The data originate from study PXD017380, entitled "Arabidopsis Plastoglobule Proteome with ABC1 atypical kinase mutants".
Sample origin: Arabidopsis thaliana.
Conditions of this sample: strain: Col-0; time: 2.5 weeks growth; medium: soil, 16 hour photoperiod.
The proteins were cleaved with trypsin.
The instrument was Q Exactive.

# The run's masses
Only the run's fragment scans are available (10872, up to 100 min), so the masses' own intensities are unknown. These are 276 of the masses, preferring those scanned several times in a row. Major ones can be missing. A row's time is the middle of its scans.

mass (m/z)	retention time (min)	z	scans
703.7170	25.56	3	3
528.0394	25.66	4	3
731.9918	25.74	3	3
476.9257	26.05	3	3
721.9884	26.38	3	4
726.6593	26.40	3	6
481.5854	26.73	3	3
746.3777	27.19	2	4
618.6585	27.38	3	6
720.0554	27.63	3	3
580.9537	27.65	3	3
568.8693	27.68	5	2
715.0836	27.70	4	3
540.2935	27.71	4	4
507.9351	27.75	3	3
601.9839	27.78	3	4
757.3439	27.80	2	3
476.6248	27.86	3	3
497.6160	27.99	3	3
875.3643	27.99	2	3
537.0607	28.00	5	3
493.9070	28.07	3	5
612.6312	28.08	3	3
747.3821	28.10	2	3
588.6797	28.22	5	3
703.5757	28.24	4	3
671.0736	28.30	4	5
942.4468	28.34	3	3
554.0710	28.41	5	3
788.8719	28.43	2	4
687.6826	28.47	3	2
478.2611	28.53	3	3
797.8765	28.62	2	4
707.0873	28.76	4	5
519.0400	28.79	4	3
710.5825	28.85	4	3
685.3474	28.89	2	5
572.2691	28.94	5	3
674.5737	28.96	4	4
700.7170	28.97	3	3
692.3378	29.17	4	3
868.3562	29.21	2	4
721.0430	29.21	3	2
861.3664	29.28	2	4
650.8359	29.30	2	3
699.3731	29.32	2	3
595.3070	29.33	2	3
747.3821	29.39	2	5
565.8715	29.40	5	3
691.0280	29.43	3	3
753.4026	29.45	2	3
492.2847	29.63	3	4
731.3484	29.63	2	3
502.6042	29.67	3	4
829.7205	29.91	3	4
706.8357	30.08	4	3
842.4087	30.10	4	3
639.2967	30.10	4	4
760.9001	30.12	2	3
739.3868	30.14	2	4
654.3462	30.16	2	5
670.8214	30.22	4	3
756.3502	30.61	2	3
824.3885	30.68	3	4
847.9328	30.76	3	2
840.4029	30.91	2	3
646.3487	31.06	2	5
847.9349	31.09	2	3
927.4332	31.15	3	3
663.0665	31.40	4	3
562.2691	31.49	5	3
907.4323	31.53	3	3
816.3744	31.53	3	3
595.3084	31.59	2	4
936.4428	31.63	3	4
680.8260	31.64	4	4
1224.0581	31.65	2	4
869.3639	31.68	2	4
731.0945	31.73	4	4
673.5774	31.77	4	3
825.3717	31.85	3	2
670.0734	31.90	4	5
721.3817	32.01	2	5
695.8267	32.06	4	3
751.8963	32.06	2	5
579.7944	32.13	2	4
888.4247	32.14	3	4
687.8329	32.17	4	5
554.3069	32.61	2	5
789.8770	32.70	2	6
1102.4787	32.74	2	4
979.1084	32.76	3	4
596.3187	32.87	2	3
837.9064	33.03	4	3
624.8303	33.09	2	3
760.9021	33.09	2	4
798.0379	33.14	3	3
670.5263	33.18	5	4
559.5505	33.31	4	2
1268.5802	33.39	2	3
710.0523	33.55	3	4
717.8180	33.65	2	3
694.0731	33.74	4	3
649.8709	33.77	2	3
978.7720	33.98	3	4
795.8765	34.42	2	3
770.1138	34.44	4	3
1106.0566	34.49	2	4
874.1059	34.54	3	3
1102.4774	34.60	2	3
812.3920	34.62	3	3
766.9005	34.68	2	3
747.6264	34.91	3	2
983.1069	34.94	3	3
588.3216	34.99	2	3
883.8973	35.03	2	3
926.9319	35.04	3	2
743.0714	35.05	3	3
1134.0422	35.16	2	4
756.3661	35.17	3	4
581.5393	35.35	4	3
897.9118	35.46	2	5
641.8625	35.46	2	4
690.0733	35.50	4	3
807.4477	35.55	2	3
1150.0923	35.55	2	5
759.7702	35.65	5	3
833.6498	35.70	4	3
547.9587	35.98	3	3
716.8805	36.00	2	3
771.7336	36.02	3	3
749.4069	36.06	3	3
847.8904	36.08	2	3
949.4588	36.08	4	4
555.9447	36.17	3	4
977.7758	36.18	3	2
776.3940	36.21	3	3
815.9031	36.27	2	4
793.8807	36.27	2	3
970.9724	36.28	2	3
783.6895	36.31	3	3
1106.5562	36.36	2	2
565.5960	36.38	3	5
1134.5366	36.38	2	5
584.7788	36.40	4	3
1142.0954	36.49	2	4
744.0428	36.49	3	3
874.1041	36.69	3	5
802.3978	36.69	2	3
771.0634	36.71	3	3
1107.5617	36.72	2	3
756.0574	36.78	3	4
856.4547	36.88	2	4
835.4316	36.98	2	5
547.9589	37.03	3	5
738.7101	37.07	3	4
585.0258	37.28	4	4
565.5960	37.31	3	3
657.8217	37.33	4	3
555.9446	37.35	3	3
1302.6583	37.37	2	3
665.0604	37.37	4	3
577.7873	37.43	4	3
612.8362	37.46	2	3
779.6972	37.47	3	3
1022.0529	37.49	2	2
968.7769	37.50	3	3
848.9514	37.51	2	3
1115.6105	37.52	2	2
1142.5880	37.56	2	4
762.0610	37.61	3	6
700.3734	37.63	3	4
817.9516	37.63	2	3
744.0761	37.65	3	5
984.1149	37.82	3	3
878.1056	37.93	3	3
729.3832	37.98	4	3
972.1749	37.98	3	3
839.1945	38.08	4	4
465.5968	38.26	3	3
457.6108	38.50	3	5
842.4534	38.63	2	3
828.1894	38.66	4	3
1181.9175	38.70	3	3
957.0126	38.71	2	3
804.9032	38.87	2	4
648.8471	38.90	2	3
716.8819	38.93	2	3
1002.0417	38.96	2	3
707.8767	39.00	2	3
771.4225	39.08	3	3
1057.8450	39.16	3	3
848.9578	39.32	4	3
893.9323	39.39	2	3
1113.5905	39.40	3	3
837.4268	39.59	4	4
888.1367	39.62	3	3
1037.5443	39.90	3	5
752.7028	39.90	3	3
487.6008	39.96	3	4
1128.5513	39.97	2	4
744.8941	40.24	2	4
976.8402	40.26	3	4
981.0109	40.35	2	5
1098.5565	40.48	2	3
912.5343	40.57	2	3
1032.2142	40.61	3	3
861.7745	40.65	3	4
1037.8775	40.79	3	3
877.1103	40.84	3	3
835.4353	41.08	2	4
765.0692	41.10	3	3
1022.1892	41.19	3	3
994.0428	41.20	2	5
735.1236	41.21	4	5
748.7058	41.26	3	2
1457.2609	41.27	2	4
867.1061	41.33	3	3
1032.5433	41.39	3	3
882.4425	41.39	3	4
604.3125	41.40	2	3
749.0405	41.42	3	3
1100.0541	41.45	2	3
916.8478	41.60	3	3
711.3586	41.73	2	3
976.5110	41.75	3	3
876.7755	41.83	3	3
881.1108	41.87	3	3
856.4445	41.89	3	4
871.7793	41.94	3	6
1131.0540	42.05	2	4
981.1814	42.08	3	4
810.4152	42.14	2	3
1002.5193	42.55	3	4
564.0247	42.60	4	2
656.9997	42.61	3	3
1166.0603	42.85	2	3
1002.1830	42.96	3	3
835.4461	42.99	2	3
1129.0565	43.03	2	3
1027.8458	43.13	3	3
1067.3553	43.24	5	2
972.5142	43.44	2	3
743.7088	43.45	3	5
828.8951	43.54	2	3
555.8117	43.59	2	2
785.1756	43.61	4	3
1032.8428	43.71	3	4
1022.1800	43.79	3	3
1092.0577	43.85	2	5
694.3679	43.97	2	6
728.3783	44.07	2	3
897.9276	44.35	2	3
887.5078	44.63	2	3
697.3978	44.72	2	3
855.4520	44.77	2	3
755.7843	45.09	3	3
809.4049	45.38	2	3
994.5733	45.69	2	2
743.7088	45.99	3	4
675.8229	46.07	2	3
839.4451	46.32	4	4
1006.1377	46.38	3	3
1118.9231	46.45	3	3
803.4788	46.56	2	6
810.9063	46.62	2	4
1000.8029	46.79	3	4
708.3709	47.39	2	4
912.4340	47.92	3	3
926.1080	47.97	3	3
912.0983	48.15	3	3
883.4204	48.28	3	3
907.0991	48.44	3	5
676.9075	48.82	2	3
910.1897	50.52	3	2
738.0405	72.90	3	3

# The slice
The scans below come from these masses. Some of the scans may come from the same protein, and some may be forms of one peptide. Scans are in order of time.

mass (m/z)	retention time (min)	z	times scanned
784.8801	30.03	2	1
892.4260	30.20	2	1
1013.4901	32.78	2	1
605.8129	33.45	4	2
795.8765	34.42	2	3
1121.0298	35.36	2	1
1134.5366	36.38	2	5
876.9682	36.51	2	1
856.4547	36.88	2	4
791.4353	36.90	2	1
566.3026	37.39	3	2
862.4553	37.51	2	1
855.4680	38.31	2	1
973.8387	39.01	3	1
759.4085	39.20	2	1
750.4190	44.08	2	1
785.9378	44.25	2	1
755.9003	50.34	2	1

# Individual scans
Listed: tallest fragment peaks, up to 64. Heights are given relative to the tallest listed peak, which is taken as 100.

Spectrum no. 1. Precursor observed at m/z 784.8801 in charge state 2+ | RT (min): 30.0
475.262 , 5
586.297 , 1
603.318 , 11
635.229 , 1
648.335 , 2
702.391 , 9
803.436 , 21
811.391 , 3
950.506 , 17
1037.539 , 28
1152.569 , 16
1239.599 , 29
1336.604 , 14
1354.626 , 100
Explained peaks: y12 1354.626; y11 1239.599; y9 1037.539; y7 803.436; y8 950.506; y10 1152.569; y12-H2O 1336.604; y5 603.318; y6 702.391; y4 475.262; y5-NH3 586.297
Peptide call: TIDSDSFTVQNSVR
ID confidence: confident
From: Probable plastid-lipid-associated protein 1, chloroplastic (PAP1, O81439)

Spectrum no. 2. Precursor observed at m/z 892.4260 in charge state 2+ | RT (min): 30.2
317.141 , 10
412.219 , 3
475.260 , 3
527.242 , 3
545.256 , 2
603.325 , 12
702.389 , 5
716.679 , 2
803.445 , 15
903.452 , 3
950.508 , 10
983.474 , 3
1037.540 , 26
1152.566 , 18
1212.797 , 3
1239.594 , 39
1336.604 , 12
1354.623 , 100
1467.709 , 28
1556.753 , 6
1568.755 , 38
Relative to scan 1, this peptide measures about 215.09 Da heavier. Recurring here: scan 1's y5, y6, y7, y8, y9, y10, y11 and y12.
Explained peaks: y12 1354.623; y11 1239.594; y14 1568.755; y13 1467.709; y9 1037.540; y10 1152.566; y7 803.445; y12-H2O 1336.604; y5 603.325; y8 950.508; b3 317.141; y6 702.389; y4 475.260; b4-H2O 412.219; b5-H2O 527.242; b5 545.256
Peptide call: SQTIDSDSFTVQNSVR
ID confidence: confident
From: Probable plastid-lipid-associated protein 1, chloroplastic (PAP1, O81439)

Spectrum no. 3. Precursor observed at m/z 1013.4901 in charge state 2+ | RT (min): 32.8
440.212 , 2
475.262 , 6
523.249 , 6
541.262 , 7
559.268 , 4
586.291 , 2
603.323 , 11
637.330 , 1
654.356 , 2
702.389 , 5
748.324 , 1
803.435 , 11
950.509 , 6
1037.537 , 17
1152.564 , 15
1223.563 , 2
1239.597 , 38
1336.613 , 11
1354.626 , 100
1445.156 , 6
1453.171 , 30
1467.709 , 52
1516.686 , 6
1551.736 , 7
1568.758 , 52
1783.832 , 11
Compared with scan 2, this peptide measures about 242.13 Da heavier. Recurring here: scan 2's y7, y8, y9, y10, y11, y12, y13 and y14. Shifted by that mass: scan 2's b3 to 559.268 (b5 here).
Explained peaks: y12 1354.626; y14 1568.758; y13 1467.709; y11 1239.597; y9 1037.537; y10 1152.564; y16 1783.832; y5 603.323; y7 803.435; y12-H2O 1336.613; b5-H2O 541.262; y8 950.509; y4 475.262; y6 702.389; b5 559.268; b4-H2O 440.212; y5-NH3 586.291
Peptide call: EISQTIDSDSFTVQNSVR
ID confidence: confident
From: Probable plastid-lipid-associated protein 1, chloroplastic (PAP1, O81439)

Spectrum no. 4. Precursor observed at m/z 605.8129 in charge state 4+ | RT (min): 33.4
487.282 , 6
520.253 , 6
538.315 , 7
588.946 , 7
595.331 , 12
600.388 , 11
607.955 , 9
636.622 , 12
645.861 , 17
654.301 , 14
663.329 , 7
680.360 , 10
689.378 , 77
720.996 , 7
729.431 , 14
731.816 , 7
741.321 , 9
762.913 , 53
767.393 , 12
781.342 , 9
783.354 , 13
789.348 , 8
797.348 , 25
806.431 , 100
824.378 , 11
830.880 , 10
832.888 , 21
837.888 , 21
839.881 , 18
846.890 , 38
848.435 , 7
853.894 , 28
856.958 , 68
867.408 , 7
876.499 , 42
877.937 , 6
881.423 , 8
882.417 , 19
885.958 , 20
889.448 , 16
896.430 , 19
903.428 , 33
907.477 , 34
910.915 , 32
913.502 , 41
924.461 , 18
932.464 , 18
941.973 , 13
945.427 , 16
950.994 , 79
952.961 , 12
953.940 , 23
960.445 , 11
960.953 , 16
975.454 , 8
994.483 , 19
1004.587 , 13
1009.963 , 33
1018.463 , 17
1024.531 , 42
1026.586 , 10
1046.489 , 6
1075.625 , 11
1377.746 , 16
Explained peaks: y14(2+) 806.431; y17(2+) 950.994; y12(2+) 689.378; y15(2+) 856.958; y13(2+) 762.913; y18(2+) 1024.531; y7 876.499; y16(2+) 907.477; b17(2+) 910.915; b16-NH3(2+) 837.888; b9 896.430; y11(2+) 645.861; y12 1377.746; y6 729.431; y17-H2O(2+) 941.973; y8 1004.587; y10(2+) 595.331; y5 600.388; y9 1075.625; y12-H2O(2+) 680.360; y9(2+) 538.315; y15-NH3(2+) 848.435; b5 520.253
Peptide call: FAGPFSTTSFSTNAKFEIRSPK
ID confidence: confident
From: Probable plastid-lipid-associated protein 1, chloroplastic (PAP1, O81439)

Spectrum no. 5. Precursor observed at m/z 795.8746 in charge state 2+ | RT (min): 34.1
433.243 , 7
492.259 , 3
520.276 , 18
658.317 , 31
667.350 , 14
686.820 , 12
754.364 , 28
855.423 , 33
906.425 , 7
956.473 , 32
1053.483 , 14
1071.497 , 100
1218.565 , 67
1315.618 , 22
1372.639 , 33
Explained peaks: b10 1071.497; y11 1218.565; y8 855.423; y13 1372.639; y9 956.473; y12(2+) 658.317; y7 754.364; y12 1315.618; y5 520.276; y6 667.350; b10-H2O 1053.483; y13(2+) 686.820; y4 433.243
Peptide call: FAGPFS[Formyl]TTSFSTNAK
ID confidence: probable
From: Probable plastid-lipid-associated protein 1, chloroplastic (PAP1, O81439)

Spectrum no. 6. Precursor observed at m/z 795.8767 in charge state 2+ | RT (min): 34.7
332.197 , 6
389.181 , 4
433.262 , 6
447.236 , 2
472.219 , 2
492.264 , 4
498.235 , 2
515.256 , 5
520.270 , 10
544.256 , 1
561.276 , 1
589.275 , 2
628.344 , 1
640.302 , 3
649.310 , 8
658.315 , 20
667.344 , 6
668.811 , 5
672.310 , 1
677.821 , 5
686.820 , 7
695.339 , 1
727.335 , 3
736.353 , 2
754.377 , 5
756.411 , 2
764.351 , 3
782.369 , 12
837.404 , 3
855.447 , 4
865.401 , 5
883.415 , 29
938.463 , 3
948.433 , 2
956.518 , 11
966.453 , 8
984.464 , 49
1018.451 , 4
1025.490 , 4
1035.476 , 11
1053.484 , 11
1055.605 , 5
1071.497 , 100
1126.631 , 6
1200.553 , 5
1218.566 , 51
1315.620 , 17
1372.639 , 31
The same precursor as scan 5. A modification may sit on another residue here, which would move the fragments between the two sites. Shared peaks include that scan's y5, y6, y11, y12, y12(2+), y13 and y13(2+).
Explained peaks: y11 1218.566; y9 984.464; y13 1372.639; y8 883.415; y12(2+) 658.315; y12 1315.620; y7 782.369; b10-H2O 1053.484; y5 520.270; y12-H2O(2+) 649.310; y9-H2O 966.453; y13(2+) 686.820; y6 667.344; y3 332.197; y13-H2O(2+) 677.821; y11-H2O 1200.553; y8-H2O 865.401; GPFS internal 389.181; y7-H2O 764.351; b6-H2O 589.275
Peptide call: FAGPFSTTS[Formyl]FSTNAK
ID confidence: likely
Lower-ranked matches: FAGPFSTT[Formyl]SFSTNAK (unlikely)
From: Probable plastid-lipid-associated protein 1, chloroplastic (PAP1, O81439)

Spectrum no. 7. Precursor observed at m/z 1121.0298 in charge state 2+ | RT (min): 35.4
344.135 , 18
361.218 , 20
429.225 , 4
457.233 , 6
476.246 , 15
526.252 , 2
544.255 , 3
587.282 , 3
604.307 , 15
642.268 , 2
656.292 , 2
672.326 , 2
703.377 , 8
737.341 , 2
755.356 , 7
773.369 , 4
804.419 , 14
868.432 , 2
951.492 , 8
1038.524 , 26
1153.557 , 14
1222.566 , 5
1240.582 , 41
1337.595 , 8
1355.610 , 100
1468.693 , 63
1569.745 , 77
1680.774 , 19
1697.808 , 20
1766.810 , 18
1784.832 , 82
Explained peaks: y12 1355.610; y16 1784.832; y14 1569.745; y13 1468.693; y11 1240.582; y9 1038.524; y15 1697.808; y3 361.218; y15-NH3 1680.774; y16-H2O 1766.810; y5 604.307; y4 476.246; y10 1153.557; y7 804.419; y6 703.377; y8 951.492; y12-H2O 1337.595; b7-H2O 755.356; b4 457.233; y11-H2O 1222.566; b7 773.369; y5-NH3 587.282; b5 544.255; b8-H2O 868.432; b5-H2O 526.252; b6 672.326
Peptide call: VDEISQTIDSDSFTVQN[Deamidated]SVR
ID confidence: probable
From: Probable plastid-lipid-associated protein 1, chloroplastic (PAP1, O81439)

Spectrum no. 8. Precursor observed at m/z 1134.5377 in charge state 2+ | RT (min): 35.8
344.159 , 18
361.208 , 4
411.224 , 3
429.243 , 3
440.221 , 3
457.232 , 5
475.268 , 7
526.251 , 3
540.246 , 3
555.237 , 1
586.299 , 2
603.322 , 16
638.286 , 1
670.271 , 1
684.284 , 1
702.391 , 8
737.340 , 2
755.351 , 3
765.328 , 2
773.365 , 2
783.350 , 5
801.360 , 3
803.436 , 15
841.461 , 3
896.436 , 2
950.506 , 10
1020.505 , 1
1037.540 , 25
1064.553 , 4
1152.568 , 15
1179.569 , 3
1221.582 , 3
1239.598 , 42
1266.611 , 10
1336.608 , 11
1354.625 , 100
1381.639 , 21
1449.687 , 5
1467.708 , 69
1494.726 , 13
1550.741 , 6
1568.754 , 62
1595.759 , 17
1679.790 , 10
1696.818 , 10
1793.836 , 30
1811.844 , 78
Against scan 3, this peptide measures about 242.10 Da heavier. The peaks in common include that scan's y7, y8, y9, y10, y11, y12, y13 and y14. Shifted by that mass: that scan's b5 to 801.360 (b7 here).
Explained peaks: y12 1354.625; y16 1811.844; y13 1467.708; y14 1568.754; y11 1239.598; y9 1037.540; y5 603.322; y10 1152.568; y7 803.436; y12-H2O 1336.608; y8 950.506; y15 1696.818; y15-NH3 1679.790; y6 702.391; y4 475.268; y14-H2O 1550.741; b7-H2O 783.350; b4 457.232; y13-H2O 1449.687; y11-H2O 1221.582; b7 801.360; b8-H2O 896.436; a7 773.365; y5-NH3 586.299; y9-NH3 1020.505
Peptide call: VDEIS[Formyl]QTIDSDSFTVQNSVR
ID confidence: probable
From: Probable plastid-lipid-associated protein 1, chloroplastic (PAP1, O81439)

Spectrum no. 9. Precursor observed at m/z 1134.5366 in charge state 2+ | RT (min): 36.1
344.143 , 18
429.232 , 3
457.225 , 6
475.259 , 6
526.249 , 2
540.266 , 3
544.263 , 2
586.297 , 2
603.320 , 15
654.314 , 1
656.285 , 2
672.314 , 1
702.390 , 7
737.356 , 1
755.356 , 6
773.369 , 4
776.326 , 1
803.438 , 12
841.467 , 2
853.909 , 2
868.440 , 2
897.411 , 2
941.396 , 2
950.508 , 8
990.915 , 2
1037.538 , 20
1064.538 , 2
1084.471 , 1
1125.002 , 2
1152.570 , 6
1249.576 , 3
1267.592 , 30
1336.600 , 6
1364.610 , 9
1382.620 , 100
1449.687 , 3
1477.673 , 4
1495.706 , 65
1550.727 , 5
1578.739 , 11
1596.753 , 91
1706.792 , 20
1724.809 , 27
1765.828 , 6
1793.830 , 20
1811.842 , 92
Same precursor as scan 8 and at about the same time. A modification may sit on another residue here, which would move the fragments between the two sites. Recurring here: scan 8's y4, y5, y6, y7, y8, y9, y10 and y16.
Explained peaks: y12 1382.620; y16 1811.842; y14 1596.753; y13 1495.706; y11 1267.592; y15 1724.809; y15-H2O 1706.792; y9 1037.538; b3 344.143; y5 603.320; y7 803.438; y14-H2O 1578.739; y12-H2O 1364.610; y8 950.508; y6 702.390; y10 1152.570; y4 475.259; b7-H2O 755.356; b4 457.225; b7 773.369; a4 429.232; y11-H2O 1249.576; b5-H2O 526.249; b5 544.263; y15-H2O(2+) 853.909; y5-NH3 586.297; b8-H2O 868.440; y16-H2O(2+) 897.411; b6-H2O 654.314
Peptide call: VDEISQTIDS[Formyl]DSFTVQNSVR
ID confidence: probable
From: Probable plastid-lipid-associated protein 1, chloroplastic (PAP1, O81439)

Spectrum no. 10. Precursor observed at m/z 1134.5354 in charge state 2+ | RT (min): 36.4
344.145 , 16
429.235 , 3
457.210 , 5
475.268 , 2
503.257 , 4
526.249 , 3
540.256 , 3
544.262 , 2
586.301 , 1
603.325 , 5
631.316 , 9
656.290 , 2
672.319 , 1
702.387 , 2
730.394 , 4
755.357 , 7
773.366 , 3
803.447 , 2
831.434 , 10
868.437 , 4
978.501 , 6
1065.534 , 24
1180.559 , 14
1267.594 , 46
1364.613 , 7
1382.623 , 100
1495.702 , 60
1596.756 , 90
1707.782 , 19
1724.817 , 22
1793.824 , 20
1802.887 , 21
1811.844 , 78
Same precursor as scan 9 and at about the same time. A modification may sit on another residue here, which would move the fragments between the two sites. The peaks in common include scan 9's b5, b7, y11, y12, y13, y14, y15 and y16.
Explained peaks: y12 1382.623; y14 1596.756; y16 1811.844; y13 1495.702; y11 1267.594; y9 1065.534; y15 1724.817; y16-H2O 1793.824; y15-NH3 1707.782; b3 344.145; y10 1180.559; y7 831.434; y5 631.316; y12-H2O 1364.613; b7-H2O 755.357; y8 978.501; b8-H2O 868.437; y6 730.394; y4 503.257; b5-H2O 526.249; b7 773.366; b5 544.262; b6 672.319
Peptide call: VDEISQTIDSDSFTVQNS[Formyl]VR
ID confidence: possible
Lower-ranked matches: VDEISQTIDSDSFT[Formyl]VQNSVR (unlikely)
From: Probable plastid-lipid-associated protein 1, chloroplastic (PAP1, O81439)

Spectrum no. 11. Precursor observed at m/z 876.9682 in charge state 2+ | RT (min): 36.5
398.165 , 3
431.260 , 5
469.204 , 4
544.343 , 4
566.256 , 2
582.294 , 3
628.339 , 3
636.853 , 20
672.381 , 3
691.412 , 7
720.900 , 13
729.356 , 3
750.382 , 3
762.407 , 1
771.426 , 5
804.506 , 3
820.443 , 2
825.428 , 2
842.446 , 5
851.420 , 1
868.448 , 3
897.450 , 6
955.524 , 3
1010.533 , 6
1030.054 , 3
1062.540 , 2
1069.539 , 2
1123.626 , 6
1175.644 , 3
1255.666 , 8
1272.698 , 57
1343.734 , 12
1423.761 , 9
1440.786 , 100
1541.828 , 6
Explained peaks: y13 1440.786; y11 1272.698; y11(2+) 636.853; y13(2+) 720.900; y12 1343.734; y13-NH3 1423.761; y11-NH3 1255.666; y6 691.412; y14 1541.828; y14(2+) 771.426; y4 431.260; y5 544.343; APNE[Carbamidomethyl] internal 469.204; PNE[Carbamidomethyl] internal 398.165; prec-NH3(2+) 868.448; y10 1175.644; y7 804.506; PNE[Carbamidomethyl]AL internal 582.294; y12(2+) 672.381; PNE[Carbamidomethyl]ALF internal 729.356; y11-NH3(2+) 628.339; b10 1062.540; PAPNE[Carbamidomethyl] internal 566.256; y14-H2O(2+) 762.407
Peptide call: NPTPAPNE[Carbamidomethyl]ALFLLNGK
ID confidence: likely
From: Probable plastid-lipid-associated protein 1, chloroplastic (PAP1, O81439), if the peptide is right

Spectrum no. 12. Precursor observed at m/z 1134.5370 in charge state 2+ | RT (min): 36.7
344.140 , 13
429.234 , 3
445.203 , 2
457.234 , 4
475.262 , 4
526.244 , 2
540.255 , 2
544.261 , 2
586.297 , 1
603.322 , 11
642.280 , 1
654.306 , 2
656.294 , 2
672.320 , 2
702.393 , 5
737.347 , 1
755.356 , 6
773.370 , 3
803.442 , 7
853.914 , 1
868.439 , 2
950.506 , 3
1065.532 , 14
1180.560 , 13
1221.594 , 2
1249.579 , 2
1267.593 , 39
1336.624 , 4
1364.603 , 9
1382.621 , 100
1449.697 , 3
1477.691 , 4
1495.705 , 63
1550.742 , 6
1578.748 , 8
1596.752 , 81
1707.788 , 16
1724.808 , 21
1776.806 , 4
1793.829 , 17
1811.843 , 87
Same precursor as scan 9. A modification may sit on another residue here, which would move the fragments between the two sites. Shared peaks include that scan's y7, y8, y11, y12, y13, y14, y15 and y16.
Explained peaks: y12 1382.621; y16 1811.843; y14 1596.752; y13 1495.705; y11 1267.593; y15 1724.808; y15-NH3 1707.788; y9 1065.532; y10 1180.560; y5 603.322; y12-H2O 1364.603; y14-H2O 1578.748; y7 803.442; b7-H2O 755.356; y6 702.393; y4 475.262; b4 457.234; y13-H2O 1477.691; y8 950.506; b7 773.370; a4 429.234; b6 672.320; b5 544.261; y11-H2O 1249.579; b8-H2O 868.439; b6-H2O 654.306; y5-NH3 586.297
Peptide call: VDEISQTIDSDS[Formyl]FTVQNSVR
ID confidence: probable
From: Probable plastid-lipid-associated protein 1, chloroplastic (PAP1, O81439)

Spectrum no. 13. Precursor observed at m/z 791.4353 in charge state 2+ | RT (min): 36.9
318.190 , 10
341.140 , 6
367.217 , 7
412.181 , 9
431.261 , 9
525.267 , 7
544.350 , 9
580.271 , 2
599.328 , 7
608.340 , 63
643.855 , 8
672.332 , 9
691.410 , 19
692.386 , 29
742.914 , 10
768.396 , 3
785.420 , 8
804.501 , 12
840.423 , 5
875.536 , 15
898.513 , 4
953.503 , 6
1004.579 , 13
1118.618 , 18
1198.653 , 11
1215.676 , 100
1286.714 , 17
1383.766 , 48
Explained peaks: y11 1215.676; y11(2+) 608.340; y13 1383.766; y13(2+) 692.386; y6 691.410; y10 1118.618; y12 1286.714; y8 875.536; y9 1004.579; y7 804.501; y11-NH3 1198.653; y14(2+) 742.914; APNE internal 412.181; y5 544.350; PNEALF internal 672.332; y4 431.261; y12(2+) 643.855; y11-H2O(2+) 599.328; PNEAL internal 525.267; PAPNEA internal 580.271
Peptide call: PTPAPNEALFLLNGK
ID confidence: confident
From: Probable plastid-lipid-associated protein 1, chloroplastic (PAP1, O81439)

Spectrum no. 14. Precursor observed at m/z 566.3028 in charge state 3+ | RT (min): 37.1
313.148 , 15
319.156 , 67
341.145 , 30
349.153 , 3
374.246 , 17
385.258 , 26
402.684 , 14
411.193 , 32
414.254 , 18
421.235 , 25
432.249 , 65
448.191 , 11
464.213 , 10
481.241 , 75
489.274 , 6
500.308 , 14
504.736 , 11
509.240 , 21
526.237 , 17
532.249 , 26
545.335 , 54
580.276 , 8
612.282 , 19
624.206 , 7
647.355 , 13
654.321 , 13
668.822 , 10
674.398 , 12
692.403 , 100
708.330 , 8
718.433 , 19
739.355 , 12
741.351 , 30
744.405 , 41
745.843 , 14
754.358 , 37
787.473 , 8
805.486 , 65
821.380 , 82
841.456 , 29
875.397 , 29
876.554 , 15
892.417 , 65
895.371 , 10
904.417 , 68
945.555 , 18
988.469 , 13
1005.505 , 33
Explained peaks: y6 692.403; b8 821.380; b5 481.241; y3 319.156; b9 892.417; y4 432.249; y7 805.486; y5 545.335; b10 1005.505; PNE internal 341.145; b9-NH3 875.397; PAPNE internal 509.240; LFL internal 374.246; b3 313.148; b10-NH3 988.469; b5-NH3 464.213; PAPNEA internal 580.276; FLLN[Deamidated] internal 489.274
Peptide call: NPTPAPNEALFLLN[Deamidated]GK
ID confidence: likely
From: Probable plastid-lipid-associated protein 1, chloroplastic (PAP1, O81439), if the peptide is right

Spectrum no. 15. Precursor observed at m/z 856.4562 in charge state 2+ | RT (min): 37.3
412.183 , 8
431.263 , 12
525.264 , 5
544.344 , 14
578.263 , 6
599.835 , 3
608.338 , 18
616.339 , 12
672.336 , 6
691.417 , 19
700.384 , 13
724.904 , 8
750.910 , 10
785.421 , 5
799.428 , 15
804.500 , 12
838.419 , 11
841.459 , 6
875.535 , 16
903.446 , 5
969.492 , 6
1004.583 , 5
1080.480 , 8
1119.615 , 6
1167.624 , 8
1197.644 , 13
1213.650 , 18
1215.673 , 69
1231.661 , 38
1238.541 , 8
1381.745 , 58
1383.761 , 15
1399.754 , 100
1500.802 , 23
Explained peaks: y13 1399.754; y11 1215.673; y13-H2O 1381.745; y14 1500.802; y6 691.417; y11(2+) 608.338; y8 875.535; y15(2+) 799.428; y5 544.344; y11-H2O 1197.644; y13(2+) 700.384; y4 431.263; y7 804.500; y14(2+) 750.910; APNE internal 412.183; PNEALF internal 672.336; y9 1004.583; PNEAL internal 525.264; y11-NH3(2+) 599.835
Peptide call: NPTP[Oxidation]APNEALFLLNGK
ID confidence: unlikely
Lower-ranked matches: NPTPAP[Oxidation]NEALFLLNGK (unlikely)
From: Probable plastid-lipid-associated protein 1, chloroplastic (PAP1, O81439), if the peptide is right

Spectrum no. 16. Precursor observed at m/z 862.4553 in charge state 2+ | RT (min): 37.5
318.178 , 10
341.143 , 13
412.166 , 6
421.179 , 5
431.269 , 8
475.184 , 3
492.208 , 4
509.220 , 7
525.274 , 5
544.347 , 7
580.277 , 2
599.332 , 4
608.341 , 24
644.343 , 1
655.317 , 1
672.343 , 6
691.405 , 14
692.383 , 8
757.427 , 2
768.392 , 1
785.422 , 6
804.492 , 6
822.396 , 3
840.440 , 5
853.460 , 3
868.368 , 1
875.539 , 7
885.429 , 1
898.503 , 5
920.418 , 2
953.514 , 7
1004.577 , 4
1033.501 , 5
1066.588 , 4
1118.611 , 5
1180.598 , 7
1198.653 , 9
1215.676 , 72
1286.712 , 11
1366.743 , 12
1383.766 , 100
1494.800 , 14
Compared with scan 13, this peptide measures about 142.04 Da heavier. Recurring here: that scan's y8, y9, y10, y11, y11(2+), y12, y13 and y13(2+).
Explained peaks: y13 1383.766; y11 1215.676; y11(2+) 608.341; y14-H2O 1494.800; y6 691.405; b3 341.143; y13-NH3 1366.743; y12 1286.712; y3 318.178; y11-NH3 1198.653; y4 431.269; y13(2+) 692.383; y8 875.539; y5 544.347; y7 804.492; b10 1033.501; y10 1118.611; b4-NH3 421.179; y9 1004.577; y11-H2O(2+) 599.332; b5-NH3 492.208; prec-H2O(2+) 853.460; b9 920.418; PAPNEA internal 580.277
Peptide call: NPT[Formyl]PAPNEALFLLNGK
ID confidence: possible
Lower-ranked matches: [Formyl]-NPTPAPNEALFLLNGK (unlikely)
From: Probable plastid-lipid-associated protein 1, chloroplastic (PAP1, O81439)

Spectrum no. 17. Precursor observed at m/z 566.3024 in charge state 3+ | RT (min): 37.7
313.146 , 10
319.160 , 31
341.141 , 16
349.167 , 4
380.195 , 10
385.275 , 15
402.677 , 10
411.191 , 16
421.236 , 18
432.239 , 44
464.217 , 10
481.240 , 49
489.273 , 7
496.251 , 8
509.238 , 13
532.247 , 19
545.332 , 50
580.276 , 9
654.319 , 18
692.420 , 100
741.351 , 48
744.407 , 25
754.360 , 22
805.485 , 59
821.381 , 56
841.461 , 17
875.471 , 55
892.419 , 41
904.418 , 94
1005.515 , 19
Explained peaks: y7 805.485; b8 821.381; y5 545.332; b5 481.240; y4 432.239; b9 892.419; y3 319.160; b10 1005.515; PAPNE internal 509.238; b5-NH3 464.217; PAPN internal 380.195; b3 313.146; PAPNEA internal 580.276; FLLN[Deamidated] internal 489.273
Peptide call: NPTPAPNEALFLLN[Deamidated]GK
ID confidence: likely
From: Probable plastid-lipid-associated protein 1, chloroplastic (PAP1, O81439), if the peptide is right

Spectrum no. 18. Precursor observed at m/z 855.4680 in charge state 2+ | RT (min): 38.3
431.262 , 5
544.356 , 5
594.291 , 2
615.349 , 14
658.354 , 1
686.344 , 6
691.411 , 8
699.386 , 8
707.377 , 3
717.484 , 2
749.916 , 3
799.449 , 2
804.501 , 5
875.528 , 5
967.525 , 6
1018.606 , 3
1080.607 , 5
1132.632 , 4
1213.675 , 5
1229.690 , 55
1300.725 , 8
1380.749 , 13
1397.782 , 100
Compared with scan 13, this peptide measures about 128.07 Da heavier. The peaks in common include that scan's y4, y5, y6, y7 and y8. Moved by the same mass: scan 13's y9 to 1132.632 (y10 here).
Explained peaks: y13 1397.782; y11 1229.690; y11(2+) 615.349; y13-NH3 1380.749; y6 691.411; y13(2+) 699.386; y12 1300.725; y8 875.528; y7 804.501; y5 544.356; y4 431.262; y10 1132.632; y14(2+) 749.916; y9 1018.606; PAPNE[Methyl]A internal 594.291
Peptide call: NPTPAPNE[Methyl]ALFLLNGK
ID confidence: probable
From: Probable plastid-lipid-associated protein 1, chloroplastic (PAP1, O81439)

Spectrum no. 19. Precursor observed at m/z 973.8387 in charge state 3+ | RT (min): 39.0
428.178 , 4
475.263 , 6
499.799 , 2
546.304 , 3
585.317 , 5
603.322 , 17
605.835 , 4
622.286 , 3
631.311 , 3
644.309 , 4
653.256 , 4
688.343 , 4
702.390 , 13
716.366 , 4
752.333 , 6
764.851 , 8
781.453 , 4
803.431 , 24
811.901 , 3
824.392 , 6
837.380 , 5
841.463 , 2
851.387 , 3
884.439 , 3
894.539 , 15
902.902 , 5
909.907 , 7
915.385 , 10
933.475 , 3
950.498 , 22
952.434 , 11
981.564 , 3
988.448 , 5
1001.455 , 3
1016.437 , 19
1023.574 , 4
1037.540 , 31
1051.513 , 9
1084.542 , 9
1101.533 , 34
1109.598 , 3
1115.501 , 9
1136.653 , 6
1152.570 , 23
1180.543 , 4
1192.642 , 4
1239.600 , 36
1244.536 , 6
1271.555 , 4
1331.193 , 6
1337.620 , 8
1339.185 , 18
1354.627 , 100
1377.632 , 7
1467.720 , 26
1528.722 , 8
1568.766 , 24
Against scan 3, the neutral mass is about 893.53 Da heavier. Recurring here: scan 3's y7, y8, y9, y10, y11, y12, y13 and y14.
Explained peaks: y12 1354.627; y11 1239.600; y9 1037.540; y13 1467.720; y7 803.431; y14 1568.766; y10 1152.570; y8 950.498; y24(2+) 1339.185; y5 603.322; b8 894.539; y6 702.390; y12-NH3 1337.620; y4 475.263; b10 1136.653; y5-H2O 585.317; b9 1023.574; y8-NH3 933.475
Peptide call: IEPLVKVDEISQTIDSDSFTVQNSVR
ID confidence: confident
From: Probable plastid-lipid-associated protein 1, chloroplastic (PAP1, O81439)
Likely co-fragmented peptide: LPDSFRPSSNPGTGDFEVTYVDDTM[Oxidation]R [z=3] - y5 653.256; y7 915.385; y8 1016.437; b10 1101.533; y9 1115.501

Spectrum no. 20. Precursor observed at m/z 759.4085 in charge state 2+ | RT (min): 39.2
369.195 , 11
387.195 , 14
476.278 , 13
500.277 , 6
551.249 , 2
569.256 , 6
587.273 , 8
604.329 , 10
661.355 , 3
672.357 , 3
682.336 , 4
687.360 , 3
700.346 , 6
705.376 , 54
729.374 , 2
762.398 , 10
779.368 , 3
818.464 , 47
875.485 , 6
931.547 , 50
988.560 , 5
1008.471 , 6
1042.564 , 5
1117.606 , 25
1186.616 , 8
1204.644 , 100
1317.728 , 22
Explained peaks: y10 1204.644; y6 705.376; y8 931.547; y7 818.464; y9 1117.606; y11 1317.728; y4 476.278; y5 604.329; y10-H2O 1186.616; b5 587.273; b6 700.346; b5-H2O 569.256; b6-H2O 682.336; y6-H2O 687.360; a6 672.357
Peptide call: AEISE[Carbamidomethyl]LITQLESK
ID confidence: probable
From: Probable plastid-lipid-associated protein 1, chloroplastic (PAP1, O81439)

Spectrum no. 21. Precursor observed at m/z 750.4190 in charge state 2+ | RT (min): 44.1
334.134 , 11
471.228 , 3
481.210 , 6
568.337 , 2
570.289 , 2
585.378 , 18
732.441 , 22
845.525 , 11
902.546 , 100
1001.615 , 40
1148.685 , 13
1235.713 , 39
Explained peaks: y8 902.546; y9 1001.615; y11 1235.713; y6 732.441; y5 585.378; y10 1148.685; y7 845.525; b4-H2O 481.210
Peptide call: YTSFVGLFPLLSR
ID confidence: confident
From: Probable plastid-lipid-associated protein 1, chloroplastic (PAP1, O81439)

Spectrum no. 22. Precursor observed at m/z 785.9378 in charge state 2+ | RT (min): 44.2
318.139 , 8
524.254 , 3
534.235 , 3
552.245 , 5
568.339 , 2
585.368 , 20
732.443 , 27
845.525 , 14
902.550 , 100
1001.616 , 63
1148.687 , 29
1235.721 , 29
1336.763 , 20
Compared with scan 21, this peptide measures about 71.04 Da heavier. Recurring here: that scan's y5, y6, y7, y8, y9, y10 and y11.
Explained peaks: y8 902.550; y9 1001.616; y10 1148.687; y11 1235.721; y6 732.443; y12 1336.763; y5 585.368; y7 845.525; b5-H2O 552.245
Peptide call: AYTSFVGLFPLLSR
ID confidence: confident
From: Probable plastid-lipid-associated protein 1, chloroplastic (PAP1, O81439)

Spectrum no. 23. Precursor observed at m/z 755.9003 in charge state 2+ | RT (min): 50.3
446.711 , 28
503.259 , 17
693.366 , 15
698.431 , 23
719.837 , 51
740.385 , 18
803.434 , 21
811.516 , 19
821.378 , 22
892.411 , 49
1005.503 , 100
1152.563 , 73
Explained peaks: b10 1005.503; b11 1152.563; b9 892.411; b8 821.378
Peptide call: NPTPAPNEALFLLN
ID confidence: likely
From: Probable plastid-lipid-associated protein 1, chloroplastic (PAP1, O81439), if the peptide is right

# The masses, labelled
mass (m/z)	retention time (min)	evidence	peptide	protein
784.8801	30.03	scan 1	TIDSDSFTVQNSVR	PAP1
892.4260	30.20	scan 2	SQTIDSDSFTVQNSVR	PAP1
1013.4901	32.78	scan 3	EISQTIDSDSFTVQNSVR	PAP1
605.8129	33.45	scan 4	FAGPFSTTSFSTNAKFEIRSPK	PAP1
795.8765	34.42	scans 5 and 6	FAGPFS[Formyl]TTSFSTNAK	PAP1
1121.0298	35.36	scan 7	VDEISQTIDSDSFTVQN[Deamidated]SVR	PAP1
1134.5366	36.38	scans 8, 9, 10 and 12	VDEISQTIDS[Formyl]DSFTVQNSVR	PAP1
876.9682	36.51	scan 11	NPTPAPNE[Carbamidomethyl]ALFLLNGK (uncertain)	PAP1, if the peptide is right
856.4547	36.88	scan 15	NPTP[Oxidation]APNEALFLLNGK (only a guess)	PAP1, if the peptide is right
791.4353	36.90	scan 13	PTPAPNEALFLLNGK	PAP1
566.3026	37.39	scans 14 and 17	NPTPAPNEALFLLN[Deamidated]GK (uncertain)	PAP1, if the peptide is right
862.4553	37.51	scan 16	NPT[Formyl]PAPNEALFLLNGK (site uncertain)	PAP1
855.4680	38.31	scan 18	NPTPAPNE[Methyl]ALFLLNGK	PAP1
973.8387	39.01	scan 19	IEPLVKVDEISQTIDSDSFTVQNSVR	PAP1
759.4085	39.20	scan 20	AEISE[Carbamidomethyl]LITQLESK	PAP1
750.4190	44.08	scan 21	YTSFVGLFPLLSR	PAP1
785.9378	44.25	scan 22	AYTSFVGLFPLLSR	PAP1
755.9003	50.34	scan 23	NPTPAPNEALFLLN (uncertain)	PAP1, if the peptide is right

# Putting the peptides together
- Scans 1, 2, 3, 4, 5, 6, 7, 8, 9, 10, 12, 13, 16, 18, 19, 20, 21 and 22: 12 peptides of Probable plastid-lipid-associated protein 1, chloroplastic (PAP1, O81439). These scans cover residues 117-145, 149-162 and 164-211 of its 318 residues. Scans 11, 14, 15, 17 and 23 may belong here too.